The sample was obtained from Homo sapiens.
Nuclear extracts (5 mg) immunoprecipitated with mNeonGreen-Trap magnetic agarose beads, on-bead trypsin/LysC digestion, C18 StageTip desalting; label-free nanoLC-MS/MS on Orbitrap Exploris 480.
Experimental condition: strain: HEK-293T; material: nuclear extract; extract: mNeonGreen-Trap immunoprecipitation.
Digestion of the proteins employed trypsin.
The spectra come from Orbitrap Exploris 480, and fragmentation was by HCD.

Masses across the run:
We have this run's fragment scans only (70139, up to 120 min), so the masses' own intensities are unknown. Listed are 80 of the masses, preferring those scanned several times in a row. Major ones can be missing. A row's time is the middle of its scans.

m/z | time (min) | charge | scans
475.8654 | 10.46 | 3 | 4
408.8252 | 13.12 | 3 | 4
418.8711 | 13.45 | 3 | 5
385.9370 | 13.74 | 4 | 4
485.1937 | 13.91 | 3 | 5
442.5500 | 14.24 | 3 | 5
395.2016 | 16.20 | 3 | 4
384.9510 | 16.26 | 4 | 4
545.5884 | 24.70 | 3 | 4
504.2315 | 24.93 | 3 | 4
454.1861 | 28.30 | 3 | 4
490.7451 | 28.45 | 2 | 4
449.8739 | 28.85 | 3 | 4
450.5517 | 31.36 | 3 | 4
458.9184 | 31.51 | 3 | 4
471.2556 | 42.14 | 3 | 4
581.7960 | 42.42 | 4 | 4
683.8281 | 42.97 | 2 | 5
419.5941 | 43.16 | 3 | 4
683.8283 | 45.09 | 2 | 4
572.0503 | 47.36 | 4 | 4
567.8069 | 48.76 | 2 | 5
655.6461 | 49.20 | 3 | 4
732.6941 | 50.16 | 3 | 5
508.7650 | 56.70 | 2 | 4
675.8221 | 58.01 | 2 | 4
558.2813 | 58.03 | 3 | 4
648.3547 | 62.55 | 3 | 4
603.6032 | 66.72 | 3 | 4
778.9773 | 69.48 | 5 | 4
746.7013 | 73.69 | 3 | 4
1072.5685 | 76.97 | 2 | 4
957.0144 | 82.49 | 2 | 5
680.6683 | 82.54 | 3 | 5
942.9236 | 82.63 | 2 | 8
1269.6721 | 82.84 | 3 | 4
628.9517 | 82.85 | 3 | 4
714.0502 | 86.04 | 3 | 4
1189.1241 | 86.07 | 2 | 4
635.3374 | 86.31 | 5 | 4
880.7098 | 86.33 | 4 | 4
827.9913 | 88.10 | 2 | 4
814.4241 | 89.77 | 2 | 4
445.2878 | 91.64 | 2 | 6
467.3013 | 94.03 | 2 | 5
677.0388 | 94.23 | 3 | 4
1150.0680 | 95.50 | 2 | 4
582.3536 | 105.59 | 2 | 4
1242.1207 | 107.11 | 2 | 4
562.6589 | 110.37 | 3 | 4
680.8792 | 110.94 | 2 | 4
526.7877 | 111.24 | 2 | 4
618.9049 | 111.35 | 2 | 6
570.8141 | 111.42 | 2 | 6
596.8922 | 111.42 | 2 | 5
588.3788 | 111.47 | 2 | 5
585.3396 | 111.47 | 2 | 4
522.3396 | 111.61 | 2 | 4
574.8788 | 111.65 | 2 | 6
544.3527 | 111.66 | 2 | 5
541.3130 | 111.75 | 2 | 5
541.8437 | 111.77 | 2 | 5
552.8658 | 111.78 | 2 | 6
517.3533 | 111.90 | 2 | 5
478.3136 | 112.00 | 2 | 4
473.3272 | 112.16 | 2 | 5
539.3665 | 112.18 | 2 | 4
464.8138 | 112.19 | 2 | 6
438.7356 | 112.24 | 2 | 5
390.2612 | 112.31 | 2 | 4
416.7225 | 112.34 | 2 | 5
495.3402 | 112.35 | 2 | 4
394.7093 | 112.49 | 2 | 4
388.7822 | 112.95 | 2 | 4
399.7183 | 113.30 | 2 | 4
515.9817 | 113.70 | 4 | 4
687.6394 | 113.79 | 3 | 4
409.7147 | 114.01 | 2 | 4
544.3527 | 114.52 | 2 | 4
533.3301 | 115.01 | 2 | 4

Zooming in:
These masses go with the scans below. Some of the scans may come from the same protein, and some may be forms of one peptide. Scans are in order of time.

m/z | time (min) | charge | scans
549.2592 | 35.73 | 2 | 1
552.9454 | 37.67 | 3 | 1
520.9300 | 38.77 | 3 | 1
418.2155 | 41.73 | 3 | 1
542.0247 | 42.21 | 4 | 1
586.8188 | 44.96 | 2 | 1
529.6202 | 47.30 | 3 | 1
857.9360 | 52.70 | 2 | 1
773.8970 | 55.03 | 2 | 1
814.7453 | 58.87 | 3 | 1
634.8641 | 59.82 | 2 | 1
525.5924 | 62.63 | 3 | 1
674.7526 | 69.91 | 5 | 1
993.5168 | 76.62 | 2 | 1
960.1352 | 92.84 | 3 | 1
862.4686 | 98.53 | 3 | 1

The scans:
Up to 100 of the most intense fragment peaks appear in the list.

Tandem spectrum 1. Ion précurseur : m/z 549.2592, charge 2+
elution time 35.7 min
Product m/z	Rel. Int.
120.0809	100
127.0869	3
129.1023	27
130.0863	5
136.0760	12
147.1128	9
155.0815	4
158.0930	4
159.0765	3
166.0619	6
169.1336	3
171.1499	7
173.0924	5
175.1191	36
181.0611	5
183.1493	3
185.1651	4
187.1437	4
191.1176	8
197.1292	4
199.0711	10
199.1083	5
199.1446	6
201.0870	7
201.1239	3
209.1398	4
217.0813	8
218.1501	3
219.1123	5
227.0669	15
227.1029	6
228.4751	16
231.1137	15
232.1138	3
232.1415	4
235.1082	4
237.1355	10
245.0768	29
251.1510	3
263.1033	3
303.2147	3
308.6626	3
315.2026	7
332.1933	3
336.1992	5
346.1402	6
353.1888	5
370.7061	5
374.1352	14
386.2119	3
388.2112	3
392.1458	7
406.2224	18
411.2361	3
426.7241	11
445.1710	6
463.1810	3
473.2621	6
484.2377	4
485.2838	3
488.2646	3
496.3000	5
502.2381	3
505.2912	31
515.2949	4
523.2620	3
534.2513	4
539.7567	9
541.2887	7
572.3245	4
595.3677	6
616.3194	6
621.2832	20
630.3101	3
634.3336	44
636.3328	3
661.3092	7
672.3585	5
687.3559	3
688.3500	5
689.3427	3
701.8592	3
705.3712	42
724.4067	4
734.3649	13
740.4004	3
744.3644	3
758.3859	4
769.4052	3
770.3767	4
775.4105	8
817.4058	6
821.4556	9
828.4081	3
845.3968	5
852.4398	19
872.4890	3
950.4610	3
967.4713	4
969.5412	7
Fragment ions: 120.0809 imm. F, 158.0930 y(1)-17, 173.0924 int AE-28, 175.1191 y(1), 191.1176 int FA-28, 201.0870 int AE, 217.0813 a(2), 219.1123 int FA, 227.0669 b(2)-18, 232.1138 int CK, 235.1082 int DF-28, 245.0768 b(2), 263.1033 int DF, 303.2147 y(2), 308.6626 y(5)-18^2, 353.1888 y(6)^2, 374.1352 b(3)-18, 388.2112 y(3)-18, 392.1458 b(3), 406.2224 y(3), 426.7241 y(7)^2, 445.1710 b(4)-18, 463.1810 b(4), 484.2377 y(8)^2, 488.2646 y(4)-17, 505.2912 y(4), 539.7567 precursor-18^2, 616.3194 y(5)-18, 634.3336 y(5), 687.3559 y(6)-18, 688.3500 y(6)-17, 705.3712 y(6), 852.4398 y(7), 967.4713 y(8)
First choice: EDFAEVCKR via the M+1 peak
Conf.: 99%
From: Multiple myeloma tumor-associated protein 2 (MMTAG2, Q9BU76)

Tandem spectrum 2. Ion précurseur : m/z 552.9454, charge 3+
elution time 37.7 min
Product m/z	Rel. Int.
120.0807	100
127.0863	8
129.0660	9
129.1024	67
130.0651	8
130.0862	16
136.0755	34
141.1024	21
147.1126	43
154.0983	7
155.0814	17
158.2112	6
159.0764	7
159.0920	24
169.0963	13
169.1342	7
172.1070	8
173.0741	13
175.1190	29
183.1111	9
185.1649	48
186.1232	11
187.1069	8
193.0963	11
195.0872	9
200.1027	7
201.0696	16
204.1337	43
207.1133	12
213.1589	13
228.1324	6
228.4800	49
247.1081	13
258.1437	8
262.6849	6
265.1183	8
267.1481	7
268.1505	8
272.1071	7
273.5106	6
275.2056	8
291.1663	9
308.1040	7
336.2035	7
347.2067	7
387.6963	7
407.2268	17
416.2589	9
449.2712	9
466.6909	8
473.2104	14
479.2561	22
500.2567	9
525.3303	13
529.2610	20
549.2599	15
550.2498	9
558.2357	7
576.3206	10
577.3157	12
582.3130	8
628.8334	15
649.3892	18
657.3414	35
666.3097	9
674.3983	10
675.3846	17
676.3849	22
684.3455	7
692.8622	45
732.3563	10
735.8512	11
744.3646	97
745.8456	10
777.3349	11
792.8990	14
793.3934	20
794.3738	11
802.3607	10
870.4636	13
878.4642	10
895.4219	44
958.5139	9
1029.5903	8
Fragment ions: 141.1024 a(2), 169.0963 b(2), 175.1190 y(1), 272.1071 b(3), 416.2589 y(4), 628.8334 y(11)^2, 657.3414 y(12)^2, 684.3455 y(13)-17^2, 692.8622 y(13)^2, 732.3563 b(15)-18^2, 735.8512 y(14)-17^2, 744.3646 y(14)^2, 792.8990 y(15)^2, 793.3934 y(15)^2 isotope
First choice: APCAGPSREEELAAVR via the M+1 peak
Conf.: 90%
From: Multiple myeloma tumor-associated protein 2 (MMTAG2, Q9BU76)

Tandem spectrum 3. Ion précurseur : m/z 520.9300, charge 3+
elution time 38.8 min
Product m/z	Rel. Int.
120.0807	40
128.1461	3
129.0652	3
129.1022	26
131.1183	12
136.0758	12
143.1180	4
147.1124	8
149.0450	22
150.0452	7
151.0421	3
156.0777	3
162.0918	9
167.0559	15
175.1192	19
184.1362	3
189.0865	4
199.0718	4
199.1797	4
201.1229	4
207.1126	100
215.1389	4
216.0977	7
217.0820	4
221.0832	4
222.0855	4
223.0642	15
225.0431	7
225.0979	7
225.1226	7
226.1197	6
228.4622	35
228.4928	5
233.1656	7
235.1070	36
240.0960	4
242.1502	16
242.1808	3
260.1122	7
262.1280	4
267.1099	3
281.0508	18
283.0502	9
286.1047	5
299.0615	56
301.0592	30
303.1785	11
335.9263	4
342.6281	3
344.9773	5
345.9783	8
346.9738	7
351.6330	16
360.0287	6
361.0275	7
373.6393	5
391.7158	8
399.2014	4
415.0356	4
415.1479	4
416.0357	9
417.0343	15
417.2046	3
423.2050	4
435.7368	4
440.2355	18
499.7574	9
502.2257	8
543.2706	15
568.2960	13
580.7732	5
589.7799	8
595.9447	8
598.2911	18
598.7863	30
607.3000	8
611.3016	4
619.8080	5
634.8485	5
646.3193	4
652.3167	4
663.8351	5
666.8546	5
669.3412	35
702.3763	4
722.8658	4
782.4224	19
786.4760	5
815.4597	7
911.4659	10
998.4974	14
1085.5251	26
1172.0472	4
Fragment ions: 120.0807 imm. F, 175.1192 y(1), 189.0865 int SE-28, 199.0718 int SE-18, 207.1126 a(2), 215.1389 int LT, 216.0977 int QS, 217.0820 int SE, 235.1070 b(2), 242.1502 int IQ, 303.1785 y(2), 391.7158 y(6)^2, 423.2050 y(3)-17, 440.2355 y(3), 499.7574 y(8)^2, 543.2706 y(9)^2, 568.2960 y(4), 598.2911 y(10)-18^2, 598.7863 y(10)-17^2, 607.3000 y(10)^2, 652.3167 y(5)-17, 663.8351 y(11)^2, 669.3412 y(5), 782.4224 y(6), 911.4659 y(7), 998.4974 y(8), 1085.5251 y(9)
First choice: SFIQSSELTQHQR
Conf.: 99%
From: Zinc finger protein 629 (ZNF629, Q9UEG4)

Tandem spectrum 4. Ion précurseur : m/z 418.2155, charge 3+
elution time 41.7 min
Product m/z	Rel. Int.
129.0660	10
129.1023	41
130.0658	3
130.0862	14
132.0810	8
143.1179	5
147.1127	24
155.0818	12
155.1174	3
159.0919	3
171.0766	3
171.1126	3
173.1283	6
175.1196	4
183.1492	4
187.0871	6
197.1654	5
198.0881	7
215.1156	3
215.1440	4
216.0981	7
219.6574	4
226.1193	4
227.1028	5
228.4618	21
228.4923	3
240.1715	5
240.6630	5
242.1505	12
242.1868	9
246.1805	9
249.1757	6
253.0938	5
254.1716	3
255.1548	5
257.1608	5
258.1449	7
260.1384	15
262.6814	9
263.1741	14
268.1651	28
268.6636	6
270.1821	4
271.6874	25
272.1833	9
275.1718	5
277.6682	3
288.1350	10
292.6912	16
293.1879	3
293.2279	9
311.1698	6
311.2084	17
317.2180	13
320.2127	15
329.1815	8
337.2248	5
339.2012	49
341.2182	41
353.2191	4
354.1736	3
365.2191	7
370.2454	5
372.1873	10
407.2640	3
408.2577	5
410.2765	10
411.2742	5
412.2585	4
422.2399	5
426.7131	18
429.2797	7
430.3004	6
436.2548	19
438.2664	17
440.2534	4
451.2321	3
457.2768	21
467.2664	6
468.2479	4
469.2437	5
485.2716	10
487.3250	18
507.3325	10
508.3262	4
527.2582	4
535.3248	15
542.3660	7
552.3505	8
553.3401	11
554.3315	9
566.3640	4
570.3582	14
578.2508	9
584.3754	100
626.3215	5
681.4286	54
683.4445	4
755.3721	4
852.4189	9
Fragment ions: 129.1023 y(1)-18, 130.0862 y(1)-17, 147.1127 y(1), 159.0919 imm. W, 187.0871 y(3)-17^2, 257.1608 y(2)-18, 258.1449 y(2)-17, 260.1384 a(2), 275.1718 y(2), 288.1350 b(2), 372.1873 y(3)-18, 426.7131 y(7)^2, 527.2582 y(4), 626.3215 y(5), 755.3721 y(6), 852.4189 y(7)
First choice: TWIPEVHDQK
Conf.: 90%
From: ATP-dependent RNA helicase DDX24 (DDX24, Q9GZR7)
Looks chimeric with: LKQSLPPGLAVK [z=3] - 242.1868 b(2), 246.1805 y(2), 317.2180 y(3), 370.2454 b(3), 430.3004 y(4), 457.2768 b(4), 487.3250 y(5), 570.3582 b(5), 584.3754 y(6), 681.4286 y(7)

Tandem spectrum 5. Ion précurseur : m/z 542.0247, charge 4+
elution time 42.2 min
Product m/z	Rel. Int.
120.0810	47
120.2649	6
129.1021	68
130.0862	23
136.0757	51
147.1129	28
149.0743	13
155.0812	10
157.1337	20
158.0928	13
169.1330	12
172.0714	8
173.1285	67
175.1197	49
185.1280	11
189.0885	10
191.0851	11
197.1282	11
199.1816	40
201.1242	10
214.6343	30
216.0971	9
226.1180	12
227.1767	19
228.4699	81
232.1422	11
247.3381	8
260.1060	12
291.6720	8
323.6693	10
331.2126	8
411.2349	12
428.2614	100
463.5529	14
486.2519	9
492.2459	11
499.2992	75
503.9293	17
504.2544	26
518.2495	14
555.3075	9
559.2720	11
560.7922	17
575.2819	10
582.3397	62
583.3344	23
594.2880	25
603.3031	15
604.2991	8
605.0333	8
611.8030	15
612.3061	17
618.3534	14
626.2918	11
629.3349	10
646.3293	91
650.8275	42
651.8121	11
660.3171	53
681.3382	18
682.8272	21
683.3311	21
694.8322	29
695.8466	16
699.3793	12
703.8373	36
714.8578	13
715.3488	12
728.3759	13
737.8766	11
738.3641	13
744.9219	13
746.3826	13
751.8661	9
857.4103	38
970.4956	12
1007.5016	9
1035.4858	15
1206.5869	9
Fragment ions: 136.0757 imm. Y, 158.0928 y(1)-17, 175.1197 y(1), 189.0885 a(2), 214.6343 y(4)^2, 232.1422 y(2), 291.6720 y(6)-64^2, 323.6693 y(6)^2, 331.2126 y(3), 411.2349 y(4)-17, 428.2614 y(4), 499.2992 y(5), 518.2495 b(8)^2, 582.3397 y(6)-64, 594.2880 b(10)-18^2, 603.3031 b(10)^2, 612.3061 b(16)^3, 629.3349 b(5), 646.3293 y(6), 651.8121 b(11)-17^2, 660.3171 b(11)^2, 694.8322 b(12)-18^2, 695.8466 y(13)-17^2, 703.8373 b(12)^2, 751.8661 b(13)-17^2, 1035.4858 b(8)
First choice: TDKQRENYLGNSLM(ox)APVGR
Conf.: 99%
From: Multiple myeloma tumor-associated protein 2 (MMTAG2, Q9BU76)

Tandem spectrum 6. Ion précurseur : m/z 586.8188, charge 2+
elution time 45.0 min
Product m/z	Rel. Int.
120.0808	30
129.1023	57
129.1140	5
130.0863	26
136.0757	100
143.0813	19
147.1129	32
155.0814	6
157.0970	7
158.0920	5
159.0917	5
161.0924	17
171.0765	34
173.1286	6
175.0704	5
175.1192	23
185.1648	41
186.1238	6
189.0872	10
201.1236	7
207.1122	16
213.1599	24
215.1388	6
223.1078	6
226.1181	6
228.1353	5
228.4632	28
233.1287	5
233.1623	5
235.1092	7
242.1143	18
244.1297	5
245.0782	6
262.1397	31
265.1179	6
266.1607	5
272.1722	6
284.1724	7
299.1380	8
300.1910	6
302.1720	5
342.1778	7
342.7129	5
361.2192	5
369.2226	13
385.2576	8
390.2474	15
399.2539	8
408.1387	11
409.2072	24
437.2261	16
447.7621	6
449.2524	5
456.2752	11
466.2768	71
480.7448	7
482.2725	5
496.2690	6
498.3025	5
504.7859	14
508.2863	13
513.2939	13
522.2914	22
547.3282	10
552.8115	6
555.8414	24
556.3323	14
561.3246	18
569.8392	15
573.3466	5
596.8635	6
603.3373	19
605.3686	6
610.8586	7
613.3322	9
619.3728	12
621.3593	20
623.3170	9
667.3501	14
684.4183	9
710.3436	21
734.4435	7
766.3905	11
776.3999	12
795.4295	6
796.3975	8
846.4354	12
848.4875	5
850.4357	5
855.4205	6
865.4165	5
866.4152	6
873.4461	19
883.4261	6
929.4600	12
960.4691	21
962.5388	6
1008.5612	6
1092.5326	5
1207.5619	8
Fragment ions: 129.1023 y(1)-18, 130.0863 y(1)-17, 136.0757 imm. Y, 147.1129 y(1), 185.1648 a(2), 213.1599 b(2), 266.1607 y(2)-18, 284.1724 y(2), 300.1910 b(3), 437.2261 y(7)^2, 480.7448 y(8)^2, 498.3025 y(4), 613.3322 y(5), 776.3999 y(6), 873.4461 y(7), 960.4691 y(8)
First choice: VLSPYDLTHK
Conf.: 99%
From: Large ribosomal subunit protein uL16m (MRPL16, Q9NX20)
Looks chimeric with: STAYEDYYYHPPPR [z=3] - 175.1192 y(1), 189.0872 b(2), 272.1722 y(2), 369.2226 y(3), 466.2768 y(4), 603.3373 y(5), 929.4600 y(7), 1092.5326 y(8), 1207.5619 y(9)

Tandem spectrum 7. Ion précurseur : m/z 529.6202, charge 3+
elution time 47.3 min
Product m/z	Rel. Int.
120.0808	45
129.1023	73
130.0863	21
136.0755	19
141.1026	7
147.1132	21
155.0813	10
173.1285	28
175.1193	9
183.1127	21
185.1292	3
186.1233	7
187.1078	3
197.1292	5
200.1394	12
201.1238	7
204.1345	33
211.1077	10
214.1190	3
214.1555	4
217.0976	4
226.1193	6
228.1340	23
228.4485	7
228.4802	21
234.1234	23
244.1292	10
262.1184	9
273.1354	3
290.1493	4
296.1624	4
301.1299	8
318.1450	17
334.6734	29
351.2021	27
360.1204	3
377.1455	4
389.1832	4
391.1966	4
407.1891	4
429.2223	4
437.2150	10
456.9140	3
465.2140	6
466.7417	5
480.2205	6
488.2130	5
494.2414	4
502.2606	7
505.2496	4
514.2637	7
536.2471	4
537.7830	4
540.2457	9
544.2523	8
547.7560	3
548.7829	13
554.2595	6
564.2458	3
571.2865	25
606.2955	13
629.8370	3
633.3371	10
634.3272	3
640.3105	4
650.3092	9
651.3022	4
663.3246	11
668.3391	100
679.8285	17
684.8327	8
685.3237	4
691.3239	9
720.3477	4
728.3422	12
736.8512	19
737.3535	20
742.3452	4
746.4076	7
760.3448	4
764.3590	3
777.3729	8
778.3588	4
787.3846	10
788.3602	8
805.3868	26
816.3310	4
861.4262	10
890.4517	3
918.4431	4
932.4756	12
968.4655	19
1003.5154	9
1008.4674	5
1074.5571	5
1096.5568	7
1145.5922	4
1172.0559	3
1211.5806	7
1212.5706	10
Fragment ions: 173.1285 a(2), 175.1193 y(1), 183.1127 b(2)-18, 201.1238 b(2), 466.7417 y(8)^2, 502.2606 y(9)^2, 537.7830 y(10)^2, 629.8370 y(12)^2, 633.3371 y(5), 746.4076 y(6), 861.4262 y(7), 932.4756 y(8), 1003.5154 y(9), 1074.5571 y(10), 1145.5922 y(11)
First choice: SLQLAAAADLSENKR
Conf.: 90%
From: PR domain zinc finger protein 2 (PRDM2, Q13029)
Looks chimeric with: INFDKYHPGYFGK [z=3] - 147.1132 y(1), 204.1345 y(2), 228.1340 b(2), 351.2021 y(3), 514.2637 y(4), 571.2865 y(5), 668.3391 y(6), 918.4431 b(7), 968.4655 y(8), 1096.5568 y(9), 1211.5806 y(10)

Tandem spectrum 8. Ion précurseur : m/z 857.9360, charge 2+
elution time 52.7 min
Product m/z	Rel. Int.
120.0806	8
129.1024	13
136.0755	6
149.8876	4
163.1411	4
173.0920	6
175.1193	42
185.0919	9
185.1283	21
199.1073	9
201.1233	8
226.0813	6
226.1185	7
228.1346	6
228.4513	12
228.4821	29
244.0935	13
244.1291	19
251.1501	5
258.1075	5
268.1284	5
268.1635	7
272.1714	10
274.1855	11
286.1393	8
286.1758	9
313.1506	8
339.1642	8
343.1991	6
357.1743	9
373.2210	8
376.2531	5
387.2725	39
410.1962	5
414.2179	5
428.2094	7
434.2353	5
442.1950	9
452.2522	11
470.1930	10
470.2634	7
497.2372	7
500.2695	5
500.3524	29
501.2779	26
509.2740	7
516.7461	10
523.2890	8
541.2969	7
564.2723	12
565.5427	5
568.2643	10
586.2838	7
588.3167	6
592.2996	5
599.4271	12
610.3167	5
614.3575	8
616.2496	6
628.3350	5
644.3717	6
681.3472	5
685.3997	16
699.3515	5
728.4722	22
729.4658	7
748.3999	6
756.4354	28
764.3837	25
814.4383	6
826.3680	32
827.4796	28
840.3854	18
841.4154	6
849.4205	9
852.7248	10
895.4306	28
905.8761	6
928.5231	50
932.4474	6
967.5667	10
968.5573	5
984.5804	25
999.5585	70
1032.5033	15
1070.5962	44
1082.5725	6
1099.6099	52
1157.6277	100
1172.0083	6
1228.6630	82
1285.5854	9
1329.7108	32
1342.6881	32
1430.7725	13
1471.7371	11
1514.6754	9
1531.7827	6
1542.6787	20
Fragment ions: 175.1193 y(1), 226.1185 b(3)-18, 244.1291 b(3), 268.1284 int GVE-18, 274.1855 y(2), 286.1393 int GVE, 339.1642 int QEV-18, 357.1743 int QEV, 387.2725 y(3), 470.1930 b(5)-17, 470.2634 int QEVI, 500.3524 y(4), 541.2969 y(9)-18^2, 599.4271 y(5), 616.2496 b(6), 728.4722 y(6), 849.4205 precursor-17^2, 967.5667 y(8)-17, 984.5804 y(8), 1082.5725 y(9)-17, 1099.6099 y(9), 1228.6630 y(10), 1342.6881 y(11), 1471.7371 y(12)
First choice: SGVENEDQQEVILVR
Conf.: 99%
From: CWF19-like protein 2 (CWF19L2, Q2TBE0)

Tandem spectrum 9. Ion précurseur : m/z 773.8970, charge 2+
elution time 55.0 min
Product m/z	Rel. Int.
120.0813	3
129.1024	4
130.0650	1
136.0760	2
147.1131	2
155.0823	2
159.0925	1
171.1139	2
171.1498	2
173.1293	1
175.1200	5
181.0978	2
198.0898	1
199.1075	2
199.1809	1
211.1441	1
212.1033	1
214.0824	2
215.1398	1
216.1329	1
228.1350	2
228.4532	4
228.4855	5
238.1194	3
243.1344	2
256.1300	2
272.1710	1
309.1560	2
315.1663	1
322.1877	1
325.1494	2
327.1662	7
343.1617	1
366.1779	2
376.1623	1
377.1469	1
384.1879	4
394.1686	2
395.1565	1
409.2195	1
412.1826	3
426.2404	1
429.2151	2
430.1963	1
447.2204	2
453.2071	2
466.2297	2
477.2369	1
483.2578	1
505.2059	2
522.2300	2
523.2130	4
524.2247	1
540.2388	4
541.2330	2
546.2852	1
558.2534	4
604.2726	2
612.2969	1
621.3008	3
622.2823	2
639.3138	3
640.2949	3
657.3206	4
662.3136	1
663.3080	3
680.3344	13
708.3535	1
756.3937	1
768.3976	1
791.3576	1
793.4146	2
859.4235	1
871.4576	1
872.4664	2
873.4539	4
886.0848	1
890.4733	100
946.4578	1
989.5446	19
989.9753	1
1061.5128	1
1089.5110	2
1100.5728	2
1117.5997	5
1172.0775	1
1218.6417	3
Fragment ions: 120.0813 imm. F, 155.0823 int GP, 171.1139 int PT-28, 175.1200 y(1), 181.0978 int PT-18, 199.1075 int PT, 211.1441 int PL, 214.0824 b(3)-18, 228.1350 int QV, 238.1194 int GPT-18, 256.1300 int GPT, 309.1560 int PTQ-18, 322.1877 y(2), 327.1662 int PTQ, 343.1617 int SGPT, 384.1879 int GPTQ, 409.2195 y(3), 412.1826 b(5)-18, 430.1963 b(5), 540.2388 b(6)-18, 541.2330 b(6)-17, 558.2534 b(6), 639.3138 b(7)-18, 640.2949 b(7)-17, 657.3206 b(7), 663.3080 y(6)-17, 680.3344 y(6), 793.4146 y(7), 872.4664 y(8)-18, 873.4539 y(8)-17, 890.4733 y(8), 989.5446 y(9), 1100.5728 y(10)-17, 1117.5997 y(10), 1218.6417 y(11)
First choice: SSGPTQVPLPSSSFR
Conf.: 99%
From: PR domain zinc finger protein 2 (PRDM2, Q13029)

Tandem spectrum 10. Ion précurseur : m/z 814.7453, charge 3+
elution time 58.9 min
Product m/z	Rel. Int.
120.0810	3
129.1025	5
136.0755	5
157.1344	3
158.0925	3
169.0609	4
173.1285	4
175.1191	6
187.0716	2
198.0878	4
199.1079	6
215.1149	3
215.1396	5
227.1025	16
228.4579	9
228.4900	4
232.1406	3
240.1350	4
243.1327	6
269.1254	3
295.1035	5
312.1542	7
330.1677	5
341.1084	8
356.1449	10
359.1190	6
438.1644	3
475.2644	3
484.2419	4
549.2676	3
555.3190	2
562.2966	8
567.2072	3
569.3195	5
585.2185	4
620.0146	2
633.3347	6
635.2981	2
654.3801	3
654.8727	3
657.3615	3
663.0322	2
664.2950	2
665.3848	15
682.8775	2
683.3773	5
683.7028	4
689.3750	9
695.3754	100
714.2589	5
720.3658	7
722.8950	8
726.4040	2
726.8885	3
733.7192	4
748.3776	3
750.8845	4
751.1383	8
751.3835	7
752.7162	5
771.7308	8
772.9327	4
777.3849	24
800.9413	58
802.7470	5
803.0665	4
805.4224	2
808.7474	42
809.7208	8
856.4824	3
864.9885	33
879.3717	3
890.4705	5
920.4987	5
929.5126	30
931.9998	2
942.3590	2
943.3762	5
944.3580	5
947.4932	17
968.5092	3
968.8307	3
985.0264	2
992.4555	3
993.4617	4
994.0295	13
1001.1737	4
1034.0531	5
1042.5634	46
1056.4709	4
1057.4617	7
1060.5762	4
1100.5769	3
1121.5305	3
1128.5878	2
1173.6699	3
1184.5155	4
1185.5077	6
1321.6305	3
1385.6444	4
Fragment ions: 158.0925 y(1)-17, 169.0609 b(2)-18, 175.1191 y(1), 187.0716 b(2), 199.1079 int PE-28, 215.1149 y(2)-17, 227.1025 int PE, 232.1406 y(2), 341.1084 b(4)-18, 356.1449 int PEE, 359.1190 b(4), 438.1644 b(5)-18, 475.2644 y(5), 484.2419 int PEEK, 562.2966 y(6), 567.2072 b(6)-18, 585.2185 b(6), 633.3347 y(7), 635.2981 b(12)^2, 665.3848 y(14)^2, 714.2589 b(7), 720.3658 y(8), 722.8950 y(15)^2, 733.7192 y(22)^3, 748.3776 b(14)^2, 771.7308 y(24)^3, 777.3849 y(9), 800.9413 y(17)^2, 808.7474 precursor-18^3, 856.4824 y(18)-17^2, 864.9885 y(18)^2, 890.4705 y(10), 920.4987 y(19)-18^2, 929.5126 y(19)^2, 947.4932 y(11), 985.0264 y(20)-18^2, 994.0295 y(20)^2, 1034.0531 y(21)-17^2, 1042.5634 y(21)^2, 1060.5762 y(12), 1128.5878 y(23)^2, 1173.6699 y(13)
First choice: EGGDPEEKGVDRLLGLGSASGSVGR
Conf.: 99%
From: Multiple myeloma tumor-associated protein 2 (MMTAG2, Q9BU76)

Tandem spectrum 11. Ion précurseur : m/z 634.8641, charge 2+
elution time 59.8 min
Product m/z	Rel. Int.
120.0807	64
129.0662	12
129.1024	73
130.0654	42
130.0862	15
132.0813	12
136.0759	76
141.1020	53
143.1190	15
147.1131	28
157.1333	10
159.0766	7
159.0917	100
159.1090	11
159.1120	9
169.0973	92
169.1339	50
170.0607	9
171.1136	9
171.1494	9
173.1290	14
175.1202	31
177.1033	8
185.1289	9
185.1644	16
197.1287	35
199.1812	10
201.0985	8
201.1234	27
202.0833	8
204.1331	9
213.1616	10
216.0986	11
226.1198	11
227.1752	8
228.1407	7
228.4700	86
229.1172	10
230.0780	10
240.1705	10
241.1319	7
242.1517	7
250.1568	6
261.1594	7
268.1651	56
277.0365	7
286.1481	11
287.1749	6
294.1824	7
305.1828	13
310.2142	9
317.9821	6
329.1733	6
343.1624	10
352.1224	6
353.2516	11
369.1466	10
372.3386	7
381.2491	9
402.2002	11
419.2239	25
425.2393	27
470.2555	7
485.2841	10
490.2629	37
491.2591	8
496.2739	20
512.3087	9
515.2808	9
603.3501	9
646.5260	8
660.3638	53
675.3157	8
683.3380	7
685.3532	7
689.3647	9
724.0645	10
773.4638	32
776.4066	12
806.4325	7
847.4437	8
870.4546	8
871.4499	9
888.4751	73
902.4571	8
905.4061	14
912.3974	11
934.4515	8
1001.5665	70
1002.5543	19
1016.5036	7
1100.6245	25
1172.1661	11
Fragment ions: 129.1024 y(1)-18, 130.0862 y(1)-17, 141.1020 a(2), 147.1131 y(1), 169.0973 b(2), 204.1331 y(2), 240.1705 a(3), 242.1517 int GIA, 250.1568 b(3)-18, 268.1651 b(3), 287.1749 y(3)-18, 305.1828 y(3), 310.2142 int PVI, 353.2516 a(4), 381.2491 b(4), 402.2002 y(4)-17, 419.2239 y(4), 425.2393 int PVID, 490.2629 y(5), 496.2739 b(5), 603.3501 y(6), 660.3638 y(7), 773.4638 y(8), 870.4546 y(9)-18, 871.4499 y(9)-17, 888.4751 y(9), 1001.5665 y(10), 1100.6245 y(11)
First choice: APVIDIGIANTGK
Conf.: 99%
From: Transducin beta-like protein 2 (TBL2, Q9Y4P3)

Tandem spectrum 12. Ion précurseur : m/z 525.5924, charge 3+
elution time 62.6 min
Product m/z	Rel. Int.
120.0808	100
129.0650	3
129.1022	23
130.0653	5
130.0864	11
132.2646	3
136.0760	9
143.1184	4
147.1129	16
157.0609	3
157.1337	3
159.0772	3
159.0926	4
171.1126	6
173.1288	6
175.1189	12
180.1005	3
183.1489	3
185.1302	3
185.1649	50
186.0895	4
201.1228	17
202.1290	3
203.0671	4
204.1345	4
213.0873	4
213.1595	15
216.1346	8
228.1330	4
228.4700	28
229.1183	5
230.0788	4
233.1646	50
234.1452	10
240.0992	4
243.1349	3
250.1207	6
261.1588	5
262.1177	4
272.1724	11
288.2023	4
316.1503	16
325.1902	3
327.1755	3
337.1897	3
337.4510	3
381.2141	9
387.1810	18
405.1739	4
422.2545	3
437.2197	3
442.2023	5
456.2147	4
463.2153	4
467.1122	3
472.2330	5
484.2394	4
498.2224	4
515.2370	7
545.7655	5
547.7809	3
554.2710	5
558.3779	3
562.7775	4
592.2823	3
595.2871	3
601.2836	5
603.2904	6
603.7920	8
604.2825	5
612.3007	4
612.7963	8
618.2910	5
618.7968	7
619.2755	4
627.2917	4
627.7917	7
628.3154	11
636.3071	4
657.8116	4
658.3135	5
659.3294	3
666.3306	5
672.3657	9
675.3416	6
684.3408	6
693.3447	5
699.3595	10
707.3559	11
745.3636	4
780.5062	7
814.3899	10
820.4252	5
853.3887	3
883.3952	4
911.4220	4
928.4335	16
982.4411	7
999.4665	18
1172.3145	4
Fragment ions: 120.0808 imm. F, 129.1022 y(1)-18, 130.0864 y(1)-17, 147.1129 y(1), 233.1646 a(2), 250.1207 y(2), 261.1588 b(2), 316.1503 int ISD, 387.1810 y(3), 456.2147 y(8)-17^2, 463.2153 b(4), 498.2224 y(4)-17, 515.2370 y(4), 547.7809 y(10)-18^2, 628.3154 y(5), 657.8116 y(12)^2, 658.3135 y(12)^2 isotope, 699.3595 y(6), 814.3899 y(7), 911.4220 y(8)-17, 928.4335 y(8), 982.4411 y(9)-17, 999.4665 y(9)
First choice: FISDIANDALQHCK
Conf.: 99%
From: Transcription initiation factor TFIID subunit 10 (TAF10, Q12962)

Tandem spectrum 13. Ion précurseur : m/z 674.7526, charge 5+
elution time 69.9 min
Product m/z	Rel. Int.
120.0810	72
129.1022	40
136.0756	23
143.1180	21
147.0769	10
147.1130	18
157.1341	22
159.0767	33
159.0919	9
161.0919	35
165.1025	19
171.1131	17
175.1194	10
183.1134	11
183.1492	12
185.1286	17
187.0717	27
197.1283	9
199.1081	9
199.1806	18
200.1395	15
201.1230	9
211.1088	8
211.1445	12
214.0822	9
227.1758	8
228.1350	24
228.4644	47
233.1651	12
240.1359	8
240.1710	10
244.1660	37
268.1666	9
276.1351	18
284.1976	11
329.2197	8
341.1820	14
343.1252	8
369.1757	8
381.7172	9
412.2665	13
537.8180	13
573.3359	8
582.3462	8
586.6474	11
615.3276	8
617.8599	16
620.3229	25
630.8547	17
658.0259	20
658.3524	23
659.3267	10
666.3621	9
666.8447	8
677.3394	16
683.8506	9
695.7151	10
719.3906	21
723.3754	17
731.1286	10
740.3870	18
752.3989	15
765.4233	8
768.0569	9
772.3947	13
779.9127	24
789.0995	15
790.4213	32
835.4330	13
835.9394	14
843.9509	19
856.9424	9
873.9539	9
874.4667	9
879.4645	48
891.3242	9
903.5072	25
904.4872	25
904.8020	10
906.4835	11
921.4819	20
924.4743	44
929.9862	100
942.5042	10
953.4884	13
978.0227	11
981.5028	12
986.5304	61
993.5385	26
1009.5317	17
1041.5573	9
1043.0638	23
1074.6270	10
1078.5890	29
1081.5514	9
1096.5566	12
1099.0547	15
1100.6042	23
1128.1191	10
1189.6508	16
Fragment ions: no assignments
First choice: no confident match

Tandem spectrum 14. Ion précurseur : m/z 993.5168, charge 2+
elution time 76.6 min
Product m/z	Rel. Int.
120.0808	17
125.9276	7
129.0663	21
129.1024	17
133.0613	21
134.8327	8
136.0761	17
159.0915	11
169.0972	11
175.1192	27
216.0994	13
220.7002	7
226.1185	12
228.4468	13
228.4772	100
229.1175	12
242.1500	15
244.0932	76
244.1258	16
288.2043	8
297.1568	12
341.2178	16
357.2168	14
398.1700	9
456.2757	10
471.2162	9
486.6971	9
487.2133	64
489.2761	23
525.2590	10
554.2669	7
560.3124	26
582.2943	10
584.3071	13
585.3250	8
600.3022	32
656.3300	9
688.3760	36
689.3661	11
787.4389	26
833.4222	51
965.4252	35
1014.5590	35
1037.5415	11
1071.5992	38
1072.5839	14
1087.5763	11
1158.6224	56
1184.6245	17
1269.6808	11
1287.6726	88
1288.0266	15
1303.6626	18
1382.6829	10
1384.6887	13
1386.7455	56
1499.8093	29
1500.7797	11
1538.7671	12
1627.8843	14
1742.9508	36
Fragment ions: no assignments
First choice: not identified

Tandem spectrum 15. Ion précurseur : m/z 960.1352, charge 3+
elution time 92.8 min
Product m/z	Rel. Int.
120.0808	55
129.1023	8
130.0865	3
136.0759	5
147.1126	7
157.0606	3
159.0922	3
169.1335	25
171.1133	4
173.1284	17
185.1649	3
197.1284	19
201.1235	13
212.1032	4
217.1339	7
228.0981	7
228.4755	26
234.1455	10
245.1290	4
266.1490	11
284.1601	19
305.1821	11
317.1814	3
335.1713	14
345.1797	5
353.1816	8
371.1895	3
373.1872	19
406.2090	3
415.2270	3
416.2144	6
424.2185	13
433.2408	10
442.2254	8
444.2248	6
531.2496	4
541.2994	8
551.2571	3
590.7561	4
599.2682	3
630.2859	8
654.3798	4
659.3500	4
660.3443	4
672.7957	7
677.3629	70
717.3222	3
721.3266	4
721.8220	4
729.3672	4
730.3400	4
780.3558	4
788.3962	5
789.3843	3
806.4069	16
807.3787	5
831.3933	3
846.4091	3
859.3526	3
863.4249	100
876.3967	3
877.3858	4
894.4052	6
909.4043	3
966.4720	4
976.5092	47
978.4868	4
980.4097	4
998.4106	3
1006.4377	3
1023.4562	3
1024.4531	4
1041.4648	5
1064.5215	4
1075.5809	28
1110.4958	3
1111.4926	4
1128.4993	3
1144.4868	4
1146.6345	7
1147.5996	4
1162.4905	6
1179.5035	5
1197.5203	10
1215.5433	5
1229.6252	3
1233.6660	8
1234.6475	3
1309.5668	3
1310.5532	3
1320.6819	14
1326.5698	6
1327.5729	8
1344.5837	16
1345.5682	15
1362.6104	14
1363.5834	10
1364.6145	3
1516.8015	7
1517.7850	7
Fragment ions: 120.0808 imm. F, 129.1023 y(1)-18, 130.0865 y(1)-17, 147.1126 y(1), 169.1335 int PV-28, 171.1133 int AV, 173.1284 a(2), 197.1284 int PV, 201.1235 b(2), 217.1339 int FP-28, 234.1455 y(2), 245.1290 int FP, 266.1490 int PVS-18, 284.1601 int PVS, 305.1821 y(3), 345.1797 int VSSA, 373.1872 int PFQ, 415.2270 y(4)-18, 416.2144 y(4)-17, 433.2408 y(4), 444.2248 int PFQA, 541.2994 int PVSSAV, 659.3500 y(6)-18, 660.3443 y(6)-17, 677.3629 y(6), 788.3962 y(7)-18, 789.3843 y(7)-17, 806.4069 y(7), 846.4091 y(8)-17, 863.4249 y(8), 876.3967 b(9)-18, 894.4052 b(9), 976.5092 y(9), 1023.4562 b(10)-18, 1024.4531 b(10)-18 isotope, 1041.4648 b(10), 1075.5809 y(10), 1110.4958 b(11)-18, 1111.4926 b(11)-18 isotope, 1128.4993 b(11), 1197.5203 b(12)-18, 1215.5433 b(12), 1320.6819 y(13), 1344.5837 b(13)-18, 1345.5682 b(13)-17, 1362.6104 b(13), 1516.8015 y(15)
First choice: SIFGSSNNSFSSFPVSSAVLGEPFQASK
Conf.: 99%
From: Germinal-center associated nuclear protein (MCM3AP, O60318)

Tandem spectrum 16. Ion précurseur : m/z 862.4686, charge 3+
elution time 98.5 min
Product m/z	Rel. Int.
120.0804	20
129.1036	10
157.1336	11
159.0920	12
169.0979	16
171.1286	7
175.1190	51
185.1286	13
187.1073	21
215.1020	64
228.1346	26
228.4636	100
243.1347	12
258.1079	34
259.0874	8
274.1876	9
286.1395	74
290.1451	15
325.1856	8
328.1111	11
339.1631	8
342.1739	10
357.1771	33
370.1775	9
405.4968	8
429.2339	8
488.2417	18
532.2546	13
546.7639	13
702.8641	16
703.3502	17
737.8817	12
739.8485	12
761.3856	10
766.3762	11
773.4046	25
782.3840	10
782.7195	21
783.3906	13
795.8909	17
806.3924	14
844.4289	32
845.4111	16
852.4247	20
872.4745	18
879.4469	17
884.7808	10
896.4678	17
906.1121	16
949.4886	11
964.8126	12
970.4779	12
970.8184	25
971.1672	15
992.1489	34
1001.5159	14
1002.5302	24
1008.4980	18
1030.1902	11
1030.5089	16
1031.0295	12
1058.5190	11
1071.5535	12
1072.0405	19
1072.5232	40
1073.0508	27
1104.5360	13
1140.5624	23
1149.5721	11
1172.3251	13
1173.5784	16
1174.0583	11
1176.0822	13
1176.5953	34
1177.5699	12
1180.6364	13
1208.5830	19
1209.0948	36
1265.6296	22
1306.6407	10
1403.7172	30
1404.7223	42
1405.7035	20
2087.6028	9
Fragment ions: no assignments
First choice: unidentified

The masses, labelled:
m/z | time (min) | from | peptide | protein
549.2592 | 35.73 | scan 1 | EDFAEVCKR via the M+1 peak | MMTAG2
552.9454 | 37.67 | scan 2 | APCAGPSREEELAAVR via the M+1 peak | MMTAG2
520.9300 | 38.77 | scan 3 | SFIQSSELTQHQR | ZNF629
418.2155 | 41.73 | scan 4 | TWIPEVHDQK | DDX24
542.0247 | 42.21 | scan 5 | TDKQRENYLGNSLM(ox)APVGR | MMTAG2
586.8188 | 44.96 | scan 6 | VLSPYDLTHK | MRPL16
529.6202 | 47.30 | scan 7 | SLQLAAAADLSENKR | PRDM2
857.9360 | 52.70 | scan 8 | SGVENEDQQEVILVR | CWF19L2
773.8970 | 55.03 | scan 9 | SSGPTQVPLPSSSFR | PRDM2
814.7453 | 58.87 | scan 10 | EGGDPEEKGVDRLLGLGSASGSVGR | MMTAG2
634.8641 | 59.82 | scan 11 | APVIDIGIANTGK | TBL2
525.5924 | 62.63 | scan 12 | FISDIANDALQHCK | TAF10
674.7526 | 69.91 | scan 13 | unknown | -
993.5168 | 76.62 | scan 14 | unknown | -
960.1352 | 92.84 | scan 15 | SIFGSSNNSFSSFPVSSAVLGEPFQASK | MCM3AP
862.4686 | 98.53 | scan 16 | unknown | -

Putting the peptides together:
- Scans 1, 2, 5 and 10: 4 peptides of Multiple myeloma tumor-associated protein 2 (MMTAG2, Q9BU76). These scans cover residues 23-41, 56-71 and 97-130 of its 263 residues.
- Scans 7 and 9: 2 peptides of PR domain zinc finger protein 2 (PRDM2, Q13029). These scans cover residues 1538-1552 and 1652-1666 of its 1718 residues.